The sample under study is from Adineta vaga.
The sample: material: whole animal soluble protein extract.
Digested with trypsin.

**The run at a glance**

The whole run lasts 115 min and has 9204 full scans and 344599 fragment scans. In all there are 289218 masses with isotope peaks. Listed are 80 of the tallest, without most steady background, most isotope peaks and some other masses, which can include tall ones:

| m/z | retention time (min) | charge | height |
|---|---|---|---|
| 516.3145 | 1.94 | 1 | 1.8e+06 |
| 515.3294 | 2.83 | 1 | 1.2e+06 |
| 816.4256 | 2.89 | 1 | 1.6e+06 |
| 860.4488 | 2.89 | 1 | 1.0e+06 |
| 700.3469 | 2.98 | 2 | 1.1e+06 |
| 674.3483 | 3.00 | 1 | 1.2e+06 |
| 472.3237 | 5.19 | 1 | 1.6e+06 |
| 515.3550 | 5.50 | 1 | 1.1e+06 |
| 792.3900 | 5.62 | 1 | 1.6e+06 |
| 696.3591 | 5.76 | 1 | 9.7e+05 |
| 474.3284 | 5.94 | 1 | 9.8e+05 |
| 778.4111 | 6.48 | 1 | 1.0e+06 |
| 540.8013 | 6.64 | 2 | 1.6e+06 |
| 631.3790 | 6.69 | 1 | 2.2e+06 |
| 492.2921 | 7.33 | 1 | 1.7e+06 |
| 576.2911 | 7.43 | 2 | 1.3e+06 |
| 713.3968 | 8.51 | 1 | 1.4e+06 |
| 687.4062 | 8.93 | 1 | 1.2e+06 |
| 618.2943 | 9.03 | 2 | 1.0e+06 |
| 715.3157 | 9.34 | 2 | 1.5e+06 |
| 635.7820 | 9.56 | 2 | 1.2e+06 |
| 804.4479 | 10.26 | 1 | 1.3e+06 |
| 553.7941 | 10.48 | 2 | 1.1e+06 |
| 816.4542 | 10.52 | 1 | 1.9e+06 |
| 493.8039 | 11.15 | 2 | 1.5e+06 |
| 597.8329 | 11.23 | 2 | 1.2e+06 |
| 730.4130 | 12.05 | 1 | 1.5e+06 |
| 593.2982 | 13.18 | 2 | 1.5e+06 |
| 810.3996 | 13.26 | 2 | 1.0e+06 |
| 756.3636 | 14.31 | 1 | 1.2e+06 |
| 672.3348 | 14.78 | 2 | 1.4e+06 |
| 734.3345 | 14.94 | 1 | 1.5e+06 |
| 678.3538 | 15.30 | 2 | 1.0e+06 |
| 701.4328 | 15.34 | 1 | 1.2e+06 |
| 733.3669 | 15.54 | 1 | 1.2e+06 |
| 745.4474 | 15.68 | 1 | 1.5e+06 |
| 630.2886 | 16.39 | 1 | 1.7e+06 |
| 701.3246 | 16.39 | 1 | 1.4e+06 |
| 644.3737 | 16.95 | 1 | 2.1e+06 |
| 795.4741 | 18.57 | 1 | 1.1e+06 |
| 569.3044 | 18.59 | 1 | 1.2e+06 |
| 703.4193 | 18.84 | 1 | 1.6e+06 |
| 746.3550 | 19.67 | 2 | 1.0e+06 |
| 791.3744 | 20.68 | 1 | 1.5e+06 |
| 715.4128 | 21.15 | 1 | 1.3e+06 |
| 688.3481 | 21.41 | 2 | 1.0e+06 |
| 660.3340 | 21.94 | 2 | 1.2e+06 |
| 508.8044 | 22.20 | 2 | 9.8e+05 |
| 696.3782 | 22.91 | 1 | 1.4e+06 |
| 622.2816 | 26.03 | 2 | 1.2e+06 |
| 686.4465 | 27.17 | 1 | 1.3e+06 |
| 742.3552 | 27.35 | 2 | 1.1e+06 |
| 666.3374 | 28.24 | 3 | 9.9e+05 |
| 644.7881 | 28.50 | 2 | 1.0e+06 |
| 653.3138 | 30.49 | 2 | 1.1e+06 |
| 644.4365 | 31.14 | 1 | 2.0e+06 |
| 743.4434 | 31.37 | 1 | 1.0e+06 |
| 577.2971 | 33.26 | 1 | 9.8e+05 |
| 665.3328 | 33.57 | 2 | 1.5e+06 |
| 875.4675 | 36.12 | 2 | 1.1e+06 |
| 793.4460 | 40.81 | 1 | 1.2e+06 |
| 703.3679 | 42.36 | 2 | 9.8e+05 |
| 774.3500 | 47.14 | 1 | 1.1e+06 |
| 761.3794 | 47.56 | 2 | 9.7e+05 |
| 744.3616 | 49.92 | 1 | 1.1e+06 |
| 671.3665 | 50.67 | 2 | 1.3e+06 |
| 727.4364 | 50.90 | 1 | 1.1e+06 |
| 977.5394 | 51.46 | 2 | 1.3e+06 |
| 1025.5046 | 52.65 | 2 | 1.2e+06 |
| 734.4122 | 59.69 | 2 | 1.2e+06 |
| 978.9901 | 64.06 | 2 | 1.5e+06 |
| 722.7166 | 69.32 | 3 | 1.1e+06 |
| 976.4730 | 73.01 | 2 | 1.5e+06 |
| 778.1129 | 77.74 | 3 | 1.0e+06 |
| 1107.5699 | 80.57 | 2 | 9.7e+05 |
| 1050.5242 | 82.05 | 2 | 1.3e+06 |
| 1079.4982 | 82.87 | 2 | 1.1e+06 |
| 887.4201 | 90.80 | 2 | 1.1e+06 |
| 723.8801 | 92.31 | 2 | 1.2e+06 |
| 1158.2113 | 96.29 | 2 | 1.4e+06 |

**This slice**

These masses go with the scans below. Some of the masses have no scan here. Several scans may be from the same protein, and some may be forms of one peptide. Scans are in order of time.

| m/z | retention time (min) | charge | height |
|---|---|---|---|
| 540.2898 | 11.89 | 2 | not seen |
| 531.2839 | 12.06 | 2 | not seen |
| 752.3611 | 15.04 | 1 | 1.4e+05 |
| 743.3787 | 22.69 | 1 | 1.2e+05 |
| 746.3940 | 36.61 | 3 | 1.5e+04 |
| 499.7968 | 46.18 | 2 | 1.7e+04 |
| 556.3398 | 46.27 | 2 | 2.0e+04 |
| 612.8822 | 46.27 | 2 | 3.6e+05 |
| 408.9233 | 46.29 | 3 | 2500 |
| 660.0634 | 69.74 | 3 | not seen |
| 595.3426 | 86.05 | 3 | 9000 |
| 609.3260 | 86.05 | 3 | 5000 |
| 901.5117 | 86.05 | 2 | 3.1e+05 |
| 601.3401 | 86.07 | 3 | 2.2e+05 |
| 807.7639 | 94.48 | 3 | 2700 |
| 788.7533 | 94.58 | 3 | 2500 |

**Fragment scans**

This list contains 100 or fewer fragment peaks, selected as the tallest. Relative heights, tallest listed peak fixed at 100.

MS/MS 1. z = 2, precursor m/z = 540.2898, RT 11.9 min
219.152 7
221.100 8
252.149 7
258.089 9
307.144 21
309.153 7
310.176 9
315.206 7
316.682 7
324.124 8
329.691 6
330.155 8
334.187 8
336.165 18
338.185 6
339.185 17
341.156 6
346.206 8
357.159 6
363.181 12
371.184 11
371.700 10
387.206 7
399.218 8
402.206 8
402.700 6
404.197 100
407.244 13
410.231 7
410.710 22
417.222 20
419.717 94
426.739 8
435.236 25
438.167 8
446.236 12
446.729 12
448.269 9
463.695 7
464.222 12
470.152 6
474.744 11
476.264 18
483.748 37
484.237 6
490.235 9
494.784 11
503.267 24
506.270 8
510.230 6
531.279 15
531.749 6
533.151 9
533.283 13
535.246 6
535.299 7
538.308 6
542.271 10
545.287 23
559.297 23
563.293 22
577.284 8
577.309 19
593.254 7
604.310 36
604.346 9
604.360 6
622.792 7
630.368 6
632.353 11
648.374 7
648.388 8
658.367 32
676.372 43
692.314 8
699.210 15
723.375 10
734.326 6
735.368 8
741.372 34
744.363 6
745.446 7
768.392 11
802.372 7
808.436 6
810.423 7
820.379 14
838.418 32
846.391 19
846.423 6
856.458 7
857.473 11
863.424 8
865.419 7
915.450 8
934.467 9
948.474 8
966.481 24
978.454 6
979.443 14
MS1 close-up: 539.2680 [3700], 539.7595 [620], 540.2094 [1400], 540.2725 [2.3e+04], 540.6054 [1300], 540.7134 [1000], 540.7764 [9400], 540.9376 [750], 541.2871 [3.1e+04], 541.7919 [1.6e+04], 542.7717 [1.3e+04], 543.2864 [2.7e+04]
Sequence: IGAPHTVPC(+57.02)K, secure, 99%
From: Small ribosomal subunit protein uS5 (XAT740_LOCUS31026, A0A815GNE5, Adineta ricciae)
Annotated peaks: {"y3": 404.197, "y7²⁺": 419.717, "b7": 676.372, "y9²⁺": 483.748, "y5": 604.310, "y6": 741.372, "y7": 838.418, "b7-H2O": 658.367, "PHTV internal": 435.236, "y4": 503.267, "y9": 966.481, "b6-H2O": 559.297, "y7-H2O²⁺": 410.710, "y2": 307.144, "b6": 577.309, "b5": 476.264, "PHT internal": 336.165, "p-H2O²⁺": 531.279, "y8-NH3²⁺": 446.729, "y8-H2O²⁺": 446.236, "y9-H2O²⁺": 474.744, "y6²⁺": 371.184, "PC(+57.02) internal": 258.089, "a5": 448.269, "y9-H2O": 948.474, "PHTVPC(+57.02) internal": 692.314, "b9-H2O": 915.450, "HTV internal": 338.185, "b7-H2O²⁺": 329.691, "VPC(+57.02) internal": 357.159}

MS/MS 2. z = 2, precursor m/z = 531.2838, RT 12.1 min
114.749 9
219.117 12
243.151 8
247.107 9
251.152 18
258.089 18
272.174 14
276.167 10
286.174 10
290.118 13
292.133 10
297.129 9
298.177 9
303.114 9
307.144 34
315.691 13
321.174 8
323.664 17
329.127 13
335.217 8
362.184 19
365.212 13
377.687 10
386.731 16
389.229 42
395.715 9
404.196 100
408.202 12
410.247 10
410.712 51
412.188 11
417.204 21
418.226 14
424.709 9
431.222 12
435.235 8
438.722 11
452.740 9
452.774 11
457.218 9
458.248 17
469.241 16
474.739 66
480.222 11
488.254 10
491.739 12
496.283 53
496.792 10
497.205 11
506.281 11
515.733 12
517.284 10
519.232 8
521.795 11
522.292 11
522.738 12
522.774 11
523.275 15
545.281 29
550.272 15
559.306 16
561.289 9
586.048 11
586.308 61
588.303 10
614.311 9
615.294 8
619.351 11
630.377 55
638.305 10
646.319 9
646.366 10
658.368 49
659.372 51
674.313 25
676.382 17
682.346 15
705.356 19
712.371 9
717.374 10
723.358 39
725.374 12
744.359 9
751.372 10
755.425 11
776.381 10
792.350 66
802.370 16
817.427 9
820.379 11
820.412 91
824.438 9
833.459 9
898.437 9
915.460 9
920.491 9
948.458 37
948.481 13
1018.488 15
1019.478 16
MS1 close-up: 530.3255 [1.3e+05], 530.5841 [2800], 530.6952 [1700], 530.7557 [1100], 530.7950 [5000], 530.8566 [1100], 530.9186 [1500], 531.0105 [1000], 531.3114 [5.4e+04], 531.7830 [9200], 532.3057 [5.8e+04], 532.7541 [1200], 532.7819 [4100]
Relative to scan 1, the neutral mass is about 18.01 Da lighter. Shared peaks include that scan's y2 and y3. Moved by the same mass, divided by the ion's charge: that scan's b6 to 559.306, b7 to 658.368, y5 to 586.308, y6 to 723.358, y6²⁺ to 362.184.
Sequence: IGAPHT(-18.01)VPC(+57.02)K, probable, 90%
From: Small ribosomal subunit protein uS5 (XAT740_LOCUS31026, A0A815GNE5, Adineta ricciae)
Annotated peaks: {"y3": 404.196, "y7": 820.412, "y9²⁺": 474.739, "y5": 586.308, "a7": 630.377, "y7²⁺": 410.712, "b7": 658.368, "y6": 723.358, "y2": 307.144, "PHT(-18.01)VPC(+57.02) internal": 674.313, "y6²⁺": 362.184, "y6-H2O": 705.356, "b5-H2O": 458.248, "b6": 559.306, "y9": 948.481, "y2-NH3": 290.118, "b8": 755.425, "p-NH3²⁺": 522.774, "b9": 915.460}

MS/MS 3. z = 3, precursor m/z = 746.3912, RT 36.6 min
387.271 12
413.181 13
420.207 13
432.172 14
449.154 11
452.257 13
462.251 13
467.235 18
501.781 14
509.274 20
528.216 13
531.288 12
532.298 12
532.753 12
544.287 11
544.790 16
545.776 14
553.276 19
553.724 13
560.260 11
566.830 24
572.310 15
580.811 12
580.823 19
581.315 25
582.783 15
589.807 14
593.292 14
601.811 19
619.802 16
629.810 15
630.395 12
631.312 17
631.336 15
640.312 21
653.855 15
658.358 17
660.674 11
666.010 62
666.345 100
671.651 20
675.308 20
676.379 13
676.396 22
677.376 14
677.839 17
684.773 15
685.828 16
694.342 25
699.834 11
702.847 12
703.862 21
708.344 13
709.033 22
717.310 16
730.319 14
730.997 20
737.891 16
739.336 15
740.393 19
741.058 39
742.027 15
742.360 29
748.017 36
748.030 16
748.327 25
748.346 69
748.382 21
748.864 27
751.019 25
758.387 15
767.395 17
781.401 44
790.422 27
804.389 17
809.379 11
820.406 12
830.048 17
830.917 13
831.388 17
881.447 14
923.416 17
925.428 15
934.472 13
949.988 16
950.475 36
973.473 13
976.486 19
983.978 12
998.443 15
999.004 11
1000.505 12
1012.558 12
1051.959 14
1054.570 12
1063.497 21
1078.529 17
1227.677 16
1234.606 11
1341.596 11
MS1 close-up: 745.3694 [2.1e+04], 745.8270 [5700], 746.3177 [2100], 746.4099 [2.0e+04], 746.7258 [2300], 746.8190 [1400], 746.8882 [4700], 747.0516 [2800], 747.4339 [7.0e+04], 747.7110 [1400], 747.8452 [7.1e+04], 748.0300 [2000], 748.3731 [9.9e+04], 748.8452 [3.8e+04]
Sequence: IGAPHTVPC(+57.02)KVTGEC(+57.02)GSVLVR, secure, 99%
From: Small ribosomal subunit protein uS5 (XAT740_LOCUS31026, A0A815GNE5, Adineta ricciae)
Annotated peaks: {"y18³⁺ isotope": 666.345, "y18³⁺": 666.010, "y14²⁺": 781.401, "y7": 790.422, "y9": 976.486, "p-H2O³⁺": 740.393, "b9²⁺": 467.235, "b15²⁺": 804.389, "b7-H2O": 658.358, "y17²⁺": 949.988, "b11-NH3²⁺": 572.310, "b12²⁺": 631.336, "y16²⁺": 881.447, "b7": 676.379, "y15²⁺": 830.917, "b19-H2O²⁺": 973.473, "b10²⁺": 531.288, "y3": 387.271, "y6": 630.395, "b11²⁺": 580.811}

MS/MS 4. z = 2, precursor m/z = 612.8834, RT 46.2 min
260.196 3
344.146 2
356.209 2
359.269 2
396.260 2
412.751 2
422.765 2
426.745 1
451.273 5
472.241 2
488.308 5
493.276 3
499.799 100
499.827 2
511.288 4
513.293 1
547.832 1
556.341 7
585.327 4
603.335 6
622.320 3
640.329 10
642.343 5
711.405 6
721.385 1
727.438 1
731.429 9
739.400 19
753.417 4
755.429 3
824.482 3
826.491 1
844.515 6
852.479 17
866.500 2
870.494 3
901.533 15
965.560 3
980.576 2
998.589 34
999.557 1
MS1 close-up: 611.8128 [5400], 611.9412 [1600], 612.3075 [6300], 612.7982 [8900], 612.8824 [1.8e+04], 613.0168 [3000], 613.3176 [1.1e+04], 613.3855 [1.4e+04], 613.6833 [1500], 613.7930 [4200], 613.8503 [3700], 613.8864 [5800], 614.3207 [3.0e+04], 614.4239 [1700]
Sequence: LLPGLKDEVLK, secure, 99%
From: Small ribosomal subunit protein uS5 (XAT740_LOCUS31026, A0A815GNE5, Adineta ricciae)
Annotated peaks: {"y9²⁺": 499.799, "y9": 998.589, "y8": 901.533, "PGLKDE internal": 640.329, "y6": 731.429, "y10²⁺": 556.341, "y5": 603.335, "y7": 844.515, "y4": 488.308, "y8²⁺": 451.273, "y5-H2O": 585.327, "PGLKD internal": 511.288, "y2": 260.196, "b9": 965.560, "KDEV internal": 472.241, "y7²⁺": 422.765, "y3": 359.269, "b8": 866.500, "PGLK internal": 396.260, "y9-H2O": 980.576, "DEV internal": 344.146, "y10-NH3²⁺": 547.832}

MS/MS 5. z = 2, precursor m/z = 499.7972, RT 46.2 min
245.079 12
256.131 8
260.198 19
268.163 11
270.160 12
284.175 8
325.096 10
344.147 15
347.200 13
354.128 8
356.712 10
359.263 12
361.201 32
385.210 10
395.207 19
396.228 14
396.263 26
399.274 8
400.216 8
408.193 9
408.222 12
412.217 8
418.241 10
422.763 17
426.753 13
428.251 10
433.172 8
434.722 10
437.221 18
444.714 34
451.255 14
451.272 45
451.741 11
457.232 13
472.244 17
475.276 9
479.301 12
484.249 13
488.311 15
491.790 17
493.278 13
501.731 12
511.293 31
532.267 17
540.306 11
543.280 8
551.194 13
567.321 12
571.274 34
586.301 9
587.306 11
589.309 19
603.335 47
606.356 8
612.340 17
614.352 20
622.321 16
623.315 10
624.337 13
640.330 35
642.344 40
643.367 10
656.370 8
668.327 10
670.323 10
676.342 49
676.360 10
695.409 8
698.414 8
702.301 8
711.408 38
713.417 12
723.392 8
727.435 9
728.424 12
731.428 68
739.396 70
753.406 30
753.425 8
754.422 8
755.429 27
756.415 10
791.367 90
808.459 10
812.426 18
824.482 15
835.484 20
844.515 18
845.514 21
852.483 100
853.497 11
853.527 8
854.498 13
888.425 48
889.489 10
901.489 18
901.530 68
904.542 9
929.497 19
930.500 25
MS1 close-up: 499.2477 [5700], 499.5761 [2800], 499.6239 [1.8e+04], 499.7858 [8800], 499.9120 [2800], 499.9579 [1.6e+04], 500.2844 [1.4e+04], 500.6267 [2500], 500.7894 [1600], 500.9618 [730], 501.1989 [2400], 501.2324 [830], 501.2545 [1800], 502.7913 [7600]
Compared with scan 4, this peptide measures about 226.17 Da lighter. The peaks in common include that scan's y3, y4, y5, y6, y7, y7²⁺, y8 and y8²⁺. Moved by the same mass: scan 4's b8 to 640.330 (b6 here), b9 to 739.396 (b7 here).
Sequence: PGLKDEVLK, secure, 99%
From: Small ribosomal subunit protein uS5 (XAT740_LOCUS31026, A0A815GNE5, Adineta ricciae)
Annotated peaks: {"b8": 852.483, "b7": 739.396, "y8": 901.530, "y6": 731.428, "y5": 603.335, "y8²⁺": 451.272, "a7": 711.408, "b6": 640.330, "b7-H2O²⁺": 361.201, "b5": 511.293, "b4": 396.263, "y2": 260.198, "y7": 844.515, "y7²⁺": 422.763, "a6": 612.340, "KDEV internal": 472.244, "b6-H2O": 622.321, "y4": 488.311, "DEV internal": 344.147, "b8²⁺": 426.753, "DEVL internal": 457.232, "b5-H2O": 493.278, "y3": 359.263, "y6-H2O": 713.417, "b3": 268.163, "b6-NH3": 623.315, "y5-NH3": 586.301}

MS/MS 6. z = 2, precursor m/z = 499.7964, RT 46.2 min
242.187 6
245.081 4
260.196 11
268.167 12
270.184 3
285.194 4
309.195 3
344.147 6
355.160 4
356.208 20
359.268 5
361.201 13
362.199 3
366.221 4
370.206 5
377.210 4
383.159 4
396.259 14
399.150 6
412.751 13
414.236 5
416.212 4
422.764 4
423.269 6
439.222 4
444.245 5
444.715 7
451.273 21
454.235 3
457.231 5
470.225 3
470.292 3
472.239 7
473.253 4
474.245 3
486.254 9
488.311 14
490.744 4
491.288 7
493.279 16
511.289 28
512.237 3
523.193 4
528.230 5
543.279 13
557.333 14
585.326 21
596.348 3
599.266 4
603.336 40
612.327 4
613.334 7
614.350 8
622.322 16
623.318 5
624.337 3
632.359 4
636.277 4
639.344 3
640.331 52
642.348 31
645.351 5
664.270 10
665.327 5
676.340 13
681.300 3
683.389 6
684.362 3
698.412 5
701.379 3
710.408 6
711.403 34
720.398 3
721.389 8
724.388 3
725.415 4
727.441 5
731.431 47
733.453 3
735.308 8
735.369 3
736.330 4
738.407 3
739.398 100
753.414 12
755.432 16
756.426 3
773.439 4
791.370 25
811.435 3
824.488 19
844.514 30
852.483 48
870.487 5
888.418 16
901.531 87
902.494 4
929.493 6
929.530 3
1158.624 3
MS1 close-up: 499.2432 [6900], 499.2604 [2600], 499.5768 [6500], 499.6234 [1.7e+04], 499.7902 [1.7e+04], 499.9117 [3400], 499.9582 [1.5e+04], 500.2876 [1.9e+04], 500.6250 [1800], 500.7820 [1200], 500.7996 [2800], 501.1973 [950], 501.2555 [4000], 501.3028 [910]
Same precursor as scan 5 and at about the same time. The peaks in common include that scan's y3, y4, y5, y6, y7, y7²⁺, y8 and y8²⁺.
Sequence: PGLKDEVLK, secure, 99%
From: Small ribosomal subunit protein uS5 (XAT740_LOCUS31026, A0A815GNE5, Adineta ricciae)
Annotated peaks: {"b7": 739.398, "y8": 901.531, "b6": 640.331, "b8": 852.483, "y6": 731.431, "y5": 603.336, "a7": 711.403, "y7": 844.514, "b5": 511.289, "y8²⁺": 451.273, "y5-H2O": 585.326, "a8": 824.488, "b5-H2O": 493.279, "b6-H2O": 622.322, "b4": 396.259, "y4": 488.311, "b7-H2O²⁺": 361.201, "b3": 268.167, "y2": 260.196, "LKDE internal": 486.254, "b7-H2O": 721.389, "KDEV internal": 472.239, "p-NH3²⁺": 491.288, "y2-H2O": 242.187, "DEV internal": 344.147, "y3": 359.268, "GLKD internal": 414.236, "b7²⁺": 370.206, "DEVL internal": 457.231, "y7²⁺": 422.764, "y6²⁺": 366.221, "y4-H2O": 470.292}

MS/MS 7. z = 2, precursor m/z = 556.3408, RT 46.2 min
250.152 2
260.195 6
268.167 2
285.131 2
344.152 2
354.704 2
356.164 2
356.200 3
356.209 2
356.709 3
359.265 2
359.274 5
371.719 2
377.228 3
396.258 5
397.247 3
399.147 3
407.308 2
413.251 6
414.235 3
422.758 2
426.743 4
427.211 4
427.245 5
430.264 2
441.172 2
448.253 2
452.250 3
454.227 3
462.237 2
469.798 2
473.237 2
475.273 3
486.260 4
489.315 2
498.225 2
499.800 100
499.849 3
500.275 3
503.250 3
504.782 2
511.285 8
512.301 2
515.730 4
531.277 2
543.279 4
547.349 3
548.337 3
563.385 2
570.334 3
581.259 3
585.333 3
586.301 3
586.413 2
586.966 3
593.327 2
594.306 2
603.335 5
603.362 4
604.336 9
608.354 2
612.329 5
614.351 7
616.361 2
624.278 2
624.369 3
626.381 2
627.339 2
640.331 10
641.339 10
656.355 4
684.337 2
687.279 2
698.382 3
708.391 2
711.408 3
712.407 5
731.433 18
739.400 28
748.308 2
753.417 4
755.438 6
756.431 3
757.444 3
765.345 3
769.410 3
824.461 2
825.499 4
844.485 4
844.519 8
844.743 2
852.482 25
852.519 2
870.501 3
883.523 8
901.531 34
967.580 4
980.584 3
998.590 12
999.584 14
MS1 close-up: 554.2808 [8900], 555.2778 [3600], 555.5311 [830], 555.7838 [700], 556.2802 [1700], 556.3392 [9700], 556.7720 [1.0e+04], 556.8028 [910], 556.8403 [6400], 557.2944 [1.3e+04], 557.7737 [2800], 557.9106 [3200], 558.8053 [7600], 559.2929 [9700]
Against scan 4, this peptide measures about 113.09 Da lighter. The two peak together, so the shorter may have broken off the longer in the ion source. The peaks in common include scan 4's y3, y5, y6, y7, y7²⁺, y8, y9 and y9²⁺. Moved by the same mass: scan 4's b8 to 753.417 (b7 here), b9 to 852.482 (b8 here).
Sequence: LPGLKDEVLK, secure, 99%
From: Small ribosomal subunit protein uS5 (XAT740_LOCUS31026, A0A815GNE5, Adineta ricciae)
Annotated peaks: {"y9²⁺": 499.800, "y8": 901.531, "b8": 852.482, "y6": 731.433, "y9": 998.590, "PGLKDE internal": 640.331, "y7": 844.519, "y8-H2O": 883.523, "PGLKD internal": 511.285, "y2": 260.195, "y5": 603.335, "PGLK internal": 396.258, "b7": 753.417, "b8²⁺": 426.743, "y5-H2O": 585.333, "y9-H2O": 980.584, "GLKD internal": 414.235, "b6": 624.369, "y5-NH3": 586.301, "b3": 268.167, "y7²⁺": 422.758, "b3-H2O": 250.152, "y3": 359.265}

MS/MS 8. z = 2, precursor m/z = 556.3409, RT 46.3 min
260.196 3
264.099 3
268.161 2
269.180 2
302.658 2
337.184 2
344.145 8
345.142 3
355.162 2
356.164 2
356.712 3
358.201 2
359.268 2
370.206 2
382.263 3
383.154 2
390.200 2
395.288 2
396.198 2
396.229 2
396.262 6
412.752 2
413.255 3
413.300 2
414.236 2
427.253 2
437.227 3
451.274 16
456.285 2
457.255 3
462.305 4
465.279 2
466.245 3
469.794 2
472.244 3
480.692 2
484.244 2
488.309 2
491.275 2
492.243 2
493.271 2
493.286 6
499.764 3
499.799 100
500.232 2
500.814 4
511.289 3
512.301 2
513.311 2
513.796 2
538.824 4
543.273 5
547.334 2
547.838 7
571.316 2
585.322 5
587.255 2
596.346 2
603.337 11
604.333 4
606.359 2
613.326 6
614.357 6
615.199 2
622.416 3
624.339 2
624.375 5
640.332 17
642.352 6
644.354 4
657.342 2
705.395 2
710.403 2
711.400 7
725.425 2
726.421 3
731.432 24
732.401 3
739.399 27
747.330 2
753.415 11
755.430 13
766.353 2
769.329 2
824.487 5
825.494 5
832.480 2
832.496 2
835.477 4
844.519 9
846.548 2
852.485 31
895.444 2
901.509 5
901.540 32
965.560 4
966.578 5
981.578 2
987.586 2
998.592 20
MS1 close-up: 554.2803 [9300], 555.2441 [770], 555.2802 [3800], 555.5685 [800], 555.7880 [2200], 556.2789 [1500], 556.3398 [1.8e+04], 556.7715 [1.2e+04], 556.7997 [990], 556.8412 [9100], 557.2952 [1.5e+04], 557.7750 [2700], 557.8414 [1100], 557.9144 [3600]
Same precursor as scan 7 and at about the same time. The peaks in common include scan 7's y2, y3, y5, y6, y7, y8, y9 and y9²⁺.
Sequence: LPGLKDEVLK, secure, 99%
From: Small ribosomal subunit protein uS5 (XAT740_LOCUS31026, A0A815GNE5, Adineta ricciae)
Annotated peaks: {"y9²⁺": 499.799, "y8": 901.540, "b8": 852.485, "y6": 731.432, "y9": 998.592, "PGLKDE internal": 640.332, "y8²⁺": 451.274, "b7": 753.415, "y5": 603.337, "y7": 844.519, "DEV internal": 344.145, "PGLK internal": 396.262, "b6": 624.375, "y5-H2O": 585.322, "a8": 824.487, "b9": 965.560, "KDEV internal": 472.244, "PGLKD internal": 511.289, "y2": 260.196, "y4": 488.309, "y9-NH3": 981.578, "y3": 359.268, "a7": 725.425, "p-H2O²⁺": 547.334, "GLKD internal": 414.236, "b6-H2O": 606.359}

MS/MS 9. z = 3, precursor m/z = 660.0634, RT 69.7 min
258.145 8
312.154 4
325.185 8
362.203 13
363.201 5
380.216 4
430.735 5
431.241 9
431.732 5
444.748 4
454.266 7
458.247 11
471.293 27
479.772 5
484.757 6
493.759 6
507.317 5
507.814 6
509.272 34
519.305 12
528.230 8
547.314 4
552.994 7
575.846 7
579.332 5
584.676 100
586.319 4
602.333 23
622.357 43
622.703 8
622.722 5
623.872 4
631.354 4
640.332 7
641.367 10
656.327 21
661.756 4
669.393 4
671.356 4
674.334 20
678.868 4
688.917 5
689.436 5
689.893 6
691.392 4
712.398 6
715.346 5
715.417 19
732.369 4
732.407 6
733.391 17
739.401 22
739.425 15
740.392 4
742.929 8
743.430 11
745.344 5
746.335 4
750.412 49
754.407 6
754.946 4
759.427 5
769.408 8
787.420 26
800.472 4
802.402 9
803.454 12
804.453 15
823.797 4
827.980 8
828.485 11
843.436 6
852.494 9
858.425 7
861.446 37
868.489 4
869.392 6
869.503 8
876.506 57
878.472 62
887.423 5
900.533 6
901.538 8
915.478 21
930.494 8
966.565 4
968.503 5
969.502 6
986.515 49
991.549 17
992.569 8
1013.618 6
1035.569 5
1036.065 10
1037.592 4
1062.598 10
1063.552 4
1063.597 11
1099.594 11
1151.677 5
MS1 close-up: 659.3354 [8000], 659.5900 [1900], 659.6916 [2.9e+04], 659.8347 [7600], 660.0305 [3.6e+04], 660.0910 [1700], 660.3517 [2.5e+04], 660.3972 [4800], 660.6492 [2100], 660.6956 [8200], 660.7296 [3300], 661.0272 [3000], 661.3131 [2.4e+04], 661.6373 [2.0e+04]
Relative to scan 4, the neutral mass is about 753.42 Da heavier. Shifted by that mass, divided by the ion's charge: that scan's y2 to 1013.618 (y8 here), y8²⁺ to 827.980 (y14²⁺ here), y9²⁺ to 876.506 (y15²⁺ here).
Sequence: LLPGLKDEVLK(+57.02)IMPVQK, probable, 90%
From: Small ribosomal subunit protein uS5 (XAT740_LOCUS31026, A0A815GNE5, Adineta ricciae)
Annotated peaks: {"y15³⁺": 584.676, "y15²⁺": 876.506, "y4": 471.293, "y5": 602.333, "y6": 715.417, "y12²⁺ isotope": 743.430, "y14²⁺ isotope": 828.485, "y14²⁺": 827.980, "y2-NH3": 258.145, "y12²⁺": 742.929, "y4-NH3": 454.266, "y8": 1013.618, "y7": 900.533, "y8²⁺": 507.317, "b11-NH3²⁺": 623.872}

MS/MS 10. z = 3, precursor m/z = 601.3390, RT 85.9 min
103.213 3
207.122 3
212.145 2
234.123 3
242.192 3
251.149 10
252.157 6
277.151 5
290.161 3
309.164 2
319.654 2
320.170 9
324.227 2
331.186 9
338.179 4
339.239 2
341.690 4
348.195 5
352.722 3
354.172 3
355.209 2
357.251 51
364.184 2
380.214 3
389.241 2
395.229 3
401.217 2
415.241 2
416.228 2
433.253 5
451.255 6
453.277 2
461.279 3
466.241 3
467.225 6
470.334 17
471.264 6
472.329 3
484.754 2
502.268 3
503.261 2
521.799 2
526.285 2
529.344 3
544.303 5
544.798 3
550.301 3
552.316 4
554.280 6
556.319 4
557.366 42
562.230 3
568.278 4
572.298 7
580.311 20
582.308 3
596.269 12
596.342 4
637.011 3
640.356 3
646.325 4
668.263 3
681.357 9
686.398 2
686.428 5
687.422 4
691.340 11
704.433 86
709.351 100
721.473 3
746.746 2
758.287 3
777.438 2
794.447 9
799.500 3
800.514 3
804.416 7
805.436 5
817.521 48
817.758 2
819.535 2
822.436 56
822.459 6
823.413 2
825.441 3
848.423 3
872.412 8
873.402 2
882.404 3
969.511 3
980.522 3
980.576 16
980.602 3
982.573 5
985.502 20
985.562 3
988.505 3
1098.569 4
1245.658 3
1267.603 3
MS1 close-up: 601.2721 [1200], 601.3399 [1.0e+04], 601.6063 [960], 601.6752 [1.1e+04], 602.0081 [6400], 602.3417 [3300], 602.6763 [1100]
Sequence: IHSLEEIYLFSLPIK, secure, 99%
From: a variant or close relative of Small ribosomal subunit protein uS5 (XAT740_LOCUS31026, A0A815GNE5, Adineta ricciae)
Annotated peaks: {"b6": 709.351, "y6": 704.433, "b7": 822.436, "y3": 357.251, "y7": 817.521, "y5": 557.366, "b5": 580.311, "b8": 985.502, "y4": 470.334, "y8": 980.576, "b6-H2O": 691.340, "b2": 251.149, "a6": 681.357, "b3-H2O": 320.170, "a7": 794.447, "b7-H2O": 804.416, "HSLE internal": 467.225, "b4-H2O": 433.253, "y6-H2O": 686.428, "LFS internal": 348.195, "b9": 1098.569, "a5": 552.316, "b3": 338.179, "y6²⁺": 352.722, "LFSL internal": 461.279, "b10": 1245.658, "y7-H2O": 799.500, "y3-H2O": 339.239, "LPI internal": 324.227}

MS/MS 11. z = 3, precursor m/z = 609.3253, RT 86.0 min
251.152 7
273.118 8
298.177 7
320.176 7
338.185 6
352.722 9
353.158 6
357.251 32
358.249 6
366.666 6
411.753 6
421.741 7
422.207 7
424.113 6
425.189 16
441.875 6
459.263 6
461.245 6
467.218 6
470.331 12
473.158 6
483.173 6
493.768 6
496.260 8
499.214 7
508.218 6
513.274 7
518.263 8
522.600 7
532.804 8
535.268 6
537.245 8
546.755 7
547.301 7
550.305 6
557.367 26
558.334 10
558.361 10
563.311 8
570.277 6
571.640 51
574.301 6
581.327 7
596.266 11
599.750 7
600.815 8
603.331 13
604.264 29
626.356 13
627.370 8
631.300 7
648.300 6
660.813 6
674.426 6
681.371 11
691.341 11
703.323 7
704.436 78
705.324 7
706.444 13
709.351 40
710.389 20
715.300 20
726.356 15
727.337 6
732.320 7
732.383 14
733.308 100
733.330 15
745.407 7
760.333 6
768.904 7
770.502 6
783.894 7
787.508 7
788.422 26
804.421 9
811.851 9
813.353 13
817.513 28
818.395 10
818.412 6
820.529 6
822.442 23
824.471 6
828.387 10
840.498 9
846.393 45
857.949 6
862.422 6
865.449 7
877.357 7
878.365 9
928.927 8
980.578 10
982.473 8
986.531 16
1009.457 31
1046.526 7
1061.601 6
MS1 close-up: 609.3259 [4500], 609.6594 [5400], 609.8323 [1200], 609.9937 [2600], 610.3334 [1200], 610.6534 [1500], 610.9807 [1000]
Against scan 10, the neutral mass is about 23.96 Da heavier. The peaks in common include that scan's b3, y3, y4, y5, y6, y6²⁺, y7 and y8. Shifted by that mass: that scan's b5 to 604.264, b6 to 733.308, b7 to 846.393, b8 to 1009.457.
Sequence: IHSLEEIYLFSLPIK + an aluminium ion in place of three protons (+23.958 Da) (site open), probable, 90%
From: a variant or close relative of Small ribosomal subunit protein uS5 (XAT740_LOCUS31026, A0A815GNE5, Adineta ricciae)
Annotated peaks: {"b6": 733.308, "y6": 704.436, "b7": 846.393, "y3": 357.251, "b8": 1009.457, "b5": 604.264, "y7": 817.513, "y5": 557.367, "y13²⁺": 788.422, "b6-H2O": 715.300, "b12-H2O²⁺": 726.356, "p-H2O³⁺": 603.331, "y4": 470.331, "y8": 980.578, "a7": 818.395, "b7-H2O": 828.387, "y6²⁺": 352.722, "SLP internal": 298.177, "b2": 251.152, "b3-H2O": 320.176, "b13²⁺": 783.894, "b3": 338.185}

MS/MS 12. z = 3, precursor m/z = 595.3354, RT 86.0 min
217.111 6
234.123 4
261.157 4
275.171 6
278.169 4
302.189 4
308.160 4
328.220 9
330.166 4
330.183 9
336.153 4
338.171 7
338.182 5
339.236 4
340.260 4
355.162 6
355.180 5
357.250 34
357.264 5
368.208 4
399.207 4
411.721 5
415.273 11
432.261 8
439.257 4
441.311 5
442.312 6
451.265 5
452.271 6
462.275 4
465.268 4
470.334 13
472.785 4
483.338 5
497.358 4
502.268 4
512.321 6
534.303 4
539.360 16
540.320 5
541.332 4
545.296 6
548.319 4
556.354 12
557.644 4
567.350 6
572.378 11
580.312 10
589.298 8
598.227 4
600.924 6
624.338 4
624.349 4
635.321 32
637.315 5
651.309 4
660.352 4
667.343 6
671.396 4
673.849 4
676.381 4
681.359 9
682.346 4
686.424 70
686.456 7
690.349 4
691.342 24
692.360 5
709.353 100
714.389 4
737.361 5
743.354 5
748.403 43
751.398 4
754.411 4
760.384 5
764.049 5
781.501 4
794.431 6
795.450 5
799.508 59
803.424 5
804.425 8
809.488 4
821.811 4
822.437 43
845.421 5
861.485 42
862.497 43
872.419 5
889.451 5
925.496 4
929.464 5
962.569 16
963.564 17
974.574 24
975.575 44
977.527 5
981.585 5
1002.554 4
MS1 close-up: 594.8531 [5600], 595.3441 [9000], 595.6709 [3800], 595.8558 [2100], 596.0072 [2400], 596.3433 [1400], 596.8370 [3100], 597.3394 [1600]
Compared with scan 10, the neutral mass is about 18.01 Da lighter. Recurring here: that scan's b3, b5, b6, b7, y3 and y4. Shifted by that mass: scan 10's y5 to 539.360, y6 to 686.424, y7 to 799.508, y8 to 962.569.
Sequence: IHSLEEIYLFS(-18.01)LPIK, probable, 90%
From: a variant or close relative of Small ribosomal subunit protein uS5 (XAT740_LOCUS31026, A0A815GNE5, Adineta ricciae)
Annotated peaks: {"b6": 709.353, "y6": 686.424, "y7": 799.508, "b7": 822.437, "y3": 357.250, "b6-H2O": 691.342, "y8 isotope": 963.564, "y8": 962.569, "y5": 539.360, "y4": 470.334, "b5": 580.312, "a6": 681.359, "LFS(-18.01) internal": 330.183, "b7-H2O": 804.425, "b4": 451.265, "b3": 338.182, "b7²⁺": 411.721, "b6²⁺": 355.180, "y14³⁺": 557.644, "b12²⁺": 714.389, "SLE internal": 330.166, "y7-H2O": 781.501, "y8-H2O²⁺": 472.785}

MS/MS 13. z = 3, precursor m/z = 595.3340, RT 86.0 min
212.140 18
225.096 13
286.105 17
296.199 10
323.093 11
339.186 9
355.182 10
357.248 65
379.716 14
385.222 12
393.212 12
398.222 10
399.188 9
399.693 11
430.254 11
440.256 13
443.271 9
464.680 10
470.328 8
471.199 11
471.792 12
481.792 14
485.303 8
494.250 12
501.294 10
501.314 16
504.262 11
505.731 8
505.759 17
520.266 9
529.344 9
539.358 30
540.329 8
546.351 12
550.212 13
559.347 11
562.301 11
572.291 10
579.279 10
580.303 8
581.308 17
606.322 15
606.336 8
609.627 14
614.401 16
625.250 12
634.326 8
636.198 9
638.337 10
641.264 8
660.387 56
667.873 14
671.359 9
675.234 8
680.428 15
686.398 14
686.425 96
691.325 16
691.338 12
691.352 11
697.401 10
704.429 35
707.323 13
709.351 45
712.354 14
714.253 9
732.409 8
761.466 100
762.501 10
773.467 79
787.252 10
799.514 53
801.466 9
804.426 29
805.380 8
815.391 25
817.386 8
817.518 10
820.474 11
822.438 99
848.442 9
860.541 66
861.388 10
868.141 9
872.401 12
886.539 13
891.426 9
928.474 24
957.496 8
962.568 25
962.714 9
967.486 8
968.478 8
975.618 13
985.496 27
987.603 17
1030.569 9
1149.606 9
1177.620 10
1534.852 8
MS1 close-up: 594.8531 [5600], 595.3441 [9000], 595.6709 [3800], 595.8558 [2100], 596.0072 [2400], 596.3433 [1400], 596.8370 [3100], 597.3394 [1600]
Same precursor as scan 12 and at about the same time. Shared peaks include scan 12's b6²⁺, b7, y3, y4, y5, y6, y7 and y8.
Sequence: IHSLEEIYLFS(-18.01)LPIK, probable, 90%
From: a variant or close relative of Small ribosomal subunit protein uS5 (XAT740_LOCUS31026, A0A815GNE5, Adineta ricciae)
Annotated peaks: {"b7": 822.438, "y6": 686.425, "y3": 357.248, "y7": 799.514, "b6": 709.351, "y5": 539.358, "b7-H2O": 804.426, "b8": 985.496, "y8": 962.568, "y8²⁺": 481.792, "b6-H2O": 691.338, "b5-H2O": 562.301, "b6²⁺": 355.182, "b5": 580.303, "b8-H2O": 967.486, "y4": 470.328}

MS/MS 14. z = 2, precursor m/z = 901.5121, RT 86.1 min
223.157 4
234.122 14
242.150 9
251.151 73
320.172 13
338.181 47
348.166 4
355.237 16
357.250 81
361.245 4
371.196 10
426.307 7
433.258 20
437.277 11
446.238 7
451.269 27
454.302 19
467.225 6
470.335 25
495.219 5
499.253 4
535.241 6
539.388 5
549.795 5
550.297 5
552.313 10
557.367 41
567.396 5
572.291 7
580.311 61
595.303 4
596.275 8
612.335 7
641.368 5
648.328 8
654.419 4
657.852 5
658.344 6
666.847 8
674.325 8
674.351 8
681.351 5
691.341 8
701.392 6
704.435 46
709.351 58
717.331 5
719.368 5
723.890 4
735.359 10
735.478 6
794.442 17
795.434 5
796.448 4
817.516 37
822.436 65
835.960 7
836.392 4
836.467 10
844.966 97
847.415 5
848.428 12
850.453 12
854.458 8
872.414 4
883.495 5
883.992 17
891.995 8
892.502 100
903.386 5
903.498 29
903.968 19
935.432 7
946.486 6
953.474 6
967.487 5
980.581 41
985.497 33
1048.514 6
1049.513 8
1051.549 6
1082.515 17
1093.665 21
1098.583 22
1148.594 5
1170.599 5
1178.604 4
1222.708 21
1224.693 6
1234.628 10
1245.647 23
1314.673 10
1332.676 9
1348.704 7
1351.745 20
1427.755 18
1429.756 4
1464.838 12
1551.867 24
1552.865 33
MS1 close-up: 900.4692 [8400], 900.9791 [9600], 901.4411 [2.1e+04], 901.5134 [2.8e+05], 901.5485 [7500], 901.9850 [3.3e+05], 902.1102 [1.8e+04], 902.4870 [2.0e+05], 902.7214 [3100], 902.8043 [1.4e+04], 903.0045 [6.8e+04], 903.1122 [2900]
Same neutral mass as scan 10, in a different charge state and at about the same time. Recurring here: that scan's b9, b10, y3, y4, y5, y6, y7 and y8.
Sequence: IHSLEEIYLFSLPIK, secure, 99%
From: a variant or close relative of Small ribosomal subunit protein uS5 (XAT740_LOCUS31026, A0A815GNE5, Adineta ricciae)
Annotated peaks: {"p-H2O²⁺": 892.502, "y14²⁺": 844.966, "y3": 357.250, "b2": 251.151, "b7": 822.436, "b5": 580.311, "b6": 709.351, "b3": 338.181, "y6": 704.435, "y8": 980.581, "y5": 557.367, "y7": 817.516, "b8": 985.497, "y13 isotope": 1552.865, "b4": 451.269, "y4": 470.335, "y13": 1551.867, "b10": 1245.647, "b9": 1098.583, "y9": 1093.665, "y10": 1222.708, "b4-H2O": 433.258, "y11": 1351.745, "b12-H2O": 1427.755, "a7": 794.442, "b3-H2O": 320.172, "y12": 1464.838, "b11-H2O": 1314.673, "y14-H2O²⁺ isotope": 836.467, "a5": 552.313, "b11": 1332.676, "b6-H2O": 691.341, "b11²⁺": 666.847, "y14-H2O²⁺": 835.960, "HSLE internal": 467.225, "EEIY internal": 535.241, "b8-H2O": 967.487, "b9²⁺ isotope": 550.297, "b9²⁺": 549.795, "a2": 223.157}

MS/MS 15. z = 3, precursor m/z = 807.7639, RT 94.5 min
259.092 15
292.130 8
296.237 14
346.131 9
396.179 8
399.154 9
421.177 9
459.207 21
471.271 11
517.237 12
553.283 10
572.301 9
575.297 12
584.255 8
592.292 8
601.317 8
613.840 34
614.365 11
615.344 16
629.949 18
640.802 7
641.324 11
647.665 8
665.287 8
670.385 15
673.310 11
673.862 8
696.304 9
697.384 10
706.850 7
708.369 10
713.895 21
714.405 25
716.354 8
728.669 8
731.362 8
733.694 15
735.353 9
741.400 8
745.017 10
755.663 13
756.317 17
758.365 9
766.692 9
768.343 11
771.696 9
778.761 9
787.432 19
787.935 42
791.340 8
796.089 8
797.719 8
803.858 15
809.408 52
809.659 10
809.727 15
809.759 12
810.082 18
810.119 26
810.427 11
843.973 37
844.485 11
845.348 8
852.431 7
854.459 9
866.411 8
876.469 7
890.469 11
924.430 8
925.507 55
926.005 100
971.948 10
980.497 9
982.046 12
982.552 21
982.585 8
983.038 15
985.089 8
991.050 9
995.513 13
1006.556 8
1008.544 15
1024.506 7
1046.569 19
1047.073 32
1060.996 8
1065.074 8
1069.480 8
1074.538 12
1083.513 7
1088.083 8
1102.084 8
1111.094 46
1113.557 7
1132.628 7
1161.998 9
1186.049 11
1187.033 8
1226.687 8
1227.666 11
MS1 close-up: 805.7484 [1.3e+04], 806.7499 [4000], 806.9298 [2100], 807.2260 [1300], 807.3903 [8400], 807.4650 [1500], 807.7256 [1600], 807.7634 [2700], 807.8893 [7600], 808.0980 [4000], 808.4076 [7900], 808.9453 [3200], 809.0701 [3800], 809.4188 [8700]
Sequence: SLEEIYLFSLPIK(+57.02)EADIIDR, outside chance, 30%
From: Small ribosomal subunit protein uS5 (XAT740_LOCUS31026, A0A815GNE5, Adineta ricciae), if the peptide is right
Annotated peaks: {"y15²⁺ isotope": 926.005, "y15²⁺": 925.507, "y18²⁺": 1111.094, "y14²⁺": 843.973, "y10²⁺": 613.840, "y17²⁺ isotope": 1047.073, "y16²⁺ isotope": 982.552, "b4": 459.207, "y12²⁺": 713.895, "y13²⁺": 787.432, "y17²⁺": 1046.569, "y11²⁺": 670.385, "b8": 995.513, "y16²⁺": 982.046, "y19³⁺": 778.761, "b5": 572.301, "b6": 735.353, "y18-H2O²⁺": 1102.084, "y10": 1226.687}

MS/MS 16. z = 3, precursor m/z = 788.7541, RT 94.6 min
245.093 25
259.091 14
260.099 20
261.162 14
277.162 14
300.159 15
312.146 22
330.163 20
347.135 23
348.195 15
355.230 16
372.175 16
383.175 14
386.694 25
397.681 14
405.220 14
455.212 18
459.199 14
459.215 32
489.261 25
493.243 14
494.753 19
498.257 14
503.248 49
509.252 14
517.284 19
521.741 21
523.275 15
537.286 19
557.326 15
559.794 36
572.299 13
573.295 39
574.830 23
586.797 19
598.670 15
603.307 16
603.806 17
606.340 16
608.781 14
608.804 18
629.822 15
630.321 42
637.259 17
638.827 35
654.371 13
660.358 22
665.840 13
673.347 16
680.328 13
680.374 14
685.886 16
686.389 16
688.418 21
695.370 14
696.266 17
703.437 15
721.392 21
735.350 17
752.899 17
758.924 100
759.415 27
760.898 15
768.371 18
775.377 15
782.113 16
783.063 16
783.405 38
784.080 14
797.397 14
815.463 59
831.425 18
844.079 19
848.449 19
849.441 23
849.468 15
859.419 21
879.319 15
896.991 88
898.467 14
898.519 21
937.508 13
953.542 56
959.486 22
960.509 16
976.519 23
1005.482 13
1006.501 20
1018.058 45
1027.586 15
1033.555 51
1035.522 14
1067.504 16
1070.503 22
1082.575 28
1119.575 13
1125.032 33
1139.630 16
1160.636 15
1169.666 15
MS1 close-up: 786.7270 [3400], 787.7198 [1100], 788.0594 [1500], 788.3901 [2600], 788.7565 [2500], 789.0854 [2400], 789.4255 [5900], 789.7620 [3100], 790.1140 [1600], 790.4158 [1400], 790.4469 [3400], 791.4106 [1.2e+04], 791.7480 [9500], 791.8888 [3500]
Sequence: SLEEIYLFSLPIKEADIIDR, probable, 90%
From: Small ribosomal subunit protein uS5 (XAT740_LOCUS31026, A0A815GNE5, Adineta ricciae)
Annotated peaks: {"y13²⁺": 758.924, "y15²⁺": 896.991, "y14²⁺": 815.463, "y16²⁺": 953.542, "y17²⁺": 1018.058, "b4": 459.215, "y18²⁺": 1082.575, "b3": 330.163, "b7": 848.449, "y7": 831.425, "b6": 735.350, "LEE internal": 372.175, "y10": 1169.666, "ADI internal": 300.159, "LFS internal": 348.195, "b5": 572.299}

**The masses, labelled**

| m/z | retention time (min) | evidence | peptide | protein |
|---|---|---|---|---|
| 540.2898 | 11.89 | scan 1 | IGAPHTVPC(+57.02)K | Small ribosomal subunit protein uS5 (A0A815GNE5) |
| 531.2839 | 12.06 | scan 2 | IGAPHT(-18.01)VPC(+57.02)K | Small ribosomal subunit protein uS5 (A0A815GNE5) |
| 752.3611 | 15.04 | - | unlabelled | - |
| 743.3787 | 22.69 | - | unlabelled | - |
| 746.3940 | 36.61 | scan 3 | IGAPHTVPC(+57.02)KVTGEC(+57.02)GSVLVR | Small ribosomal subunit protein uS5 (A0A815GNE5) |
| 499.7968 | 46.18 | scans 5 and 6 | PGLKDEVLK | Small ribosomal subunit protein uS5 (A0A815GNE5) |
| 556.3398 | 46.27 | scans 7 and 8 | LPGLKDEVLK | Small ribosomal subunit protein uS5 (A0A815GNE5) |
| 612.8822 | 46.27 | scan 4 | LLPGLKDEVLK | Small ribosomal subunit protein uS5 (A0A815GNE5) |
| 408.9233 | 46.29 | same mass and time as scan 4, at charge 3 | LLPGLKDEVLK | Small ribosomal subunit protein uS5 (A0A815GNE5) |
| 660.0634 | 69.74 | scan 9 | LLPGLKDEVLK(+57.02)IMPVQK | Small ribosomal subunit protein uS5 (A0A815GNE5) |
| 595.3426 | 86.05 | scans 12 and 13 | IHSLEEIYLFS(-18.01)LPIK | a variant or close relative of Small ribosomal subunit protein uS5 (A0A815GNE5) |
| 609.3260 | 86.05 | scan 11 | IHSLEEIYLFSLPIK with an aluminium ion in place of three protons (+23.958 Da); the site is not settled | a variant or close relative of Small ribosomal subunit protein uS5 (A0A815GNE5) |
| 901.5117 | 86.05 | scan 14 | IHSLEEIYLFSLPIK | a variant or close relative of Small ribosomal subunit protein uS5 (A0A815GNE5) |
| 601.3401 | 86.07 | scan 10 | IHSLEEIYLFSLPIK | a variant or close relative of Small ribosomal subunit protein uS5 (A0A815GNE5) |
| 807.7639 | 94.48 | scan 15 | SLEEIYLFSLPIK(+57.02)EADIIDR (only a guess) | Small ribosomal subunit protein uS5 (A0A815GNE5), if the peptide is right |
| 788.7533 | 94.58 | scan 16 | SLEEIYLFSLPIKEADIIDR | Small ribosomal subunit protein uS5 (A0A815GNE5) |

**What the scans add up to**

- Scans 1, 2, 3, 4, 5, 6, 7, 8, 9, 10, 11, 12, 13, 14 and 16: 8 peptides of Small ribosomal subunit protein uS5 (XAT740_LOCUS31026, A0A815GNE5, Adineta ricciae) or of its close relatives. Scan 15 may belong here too.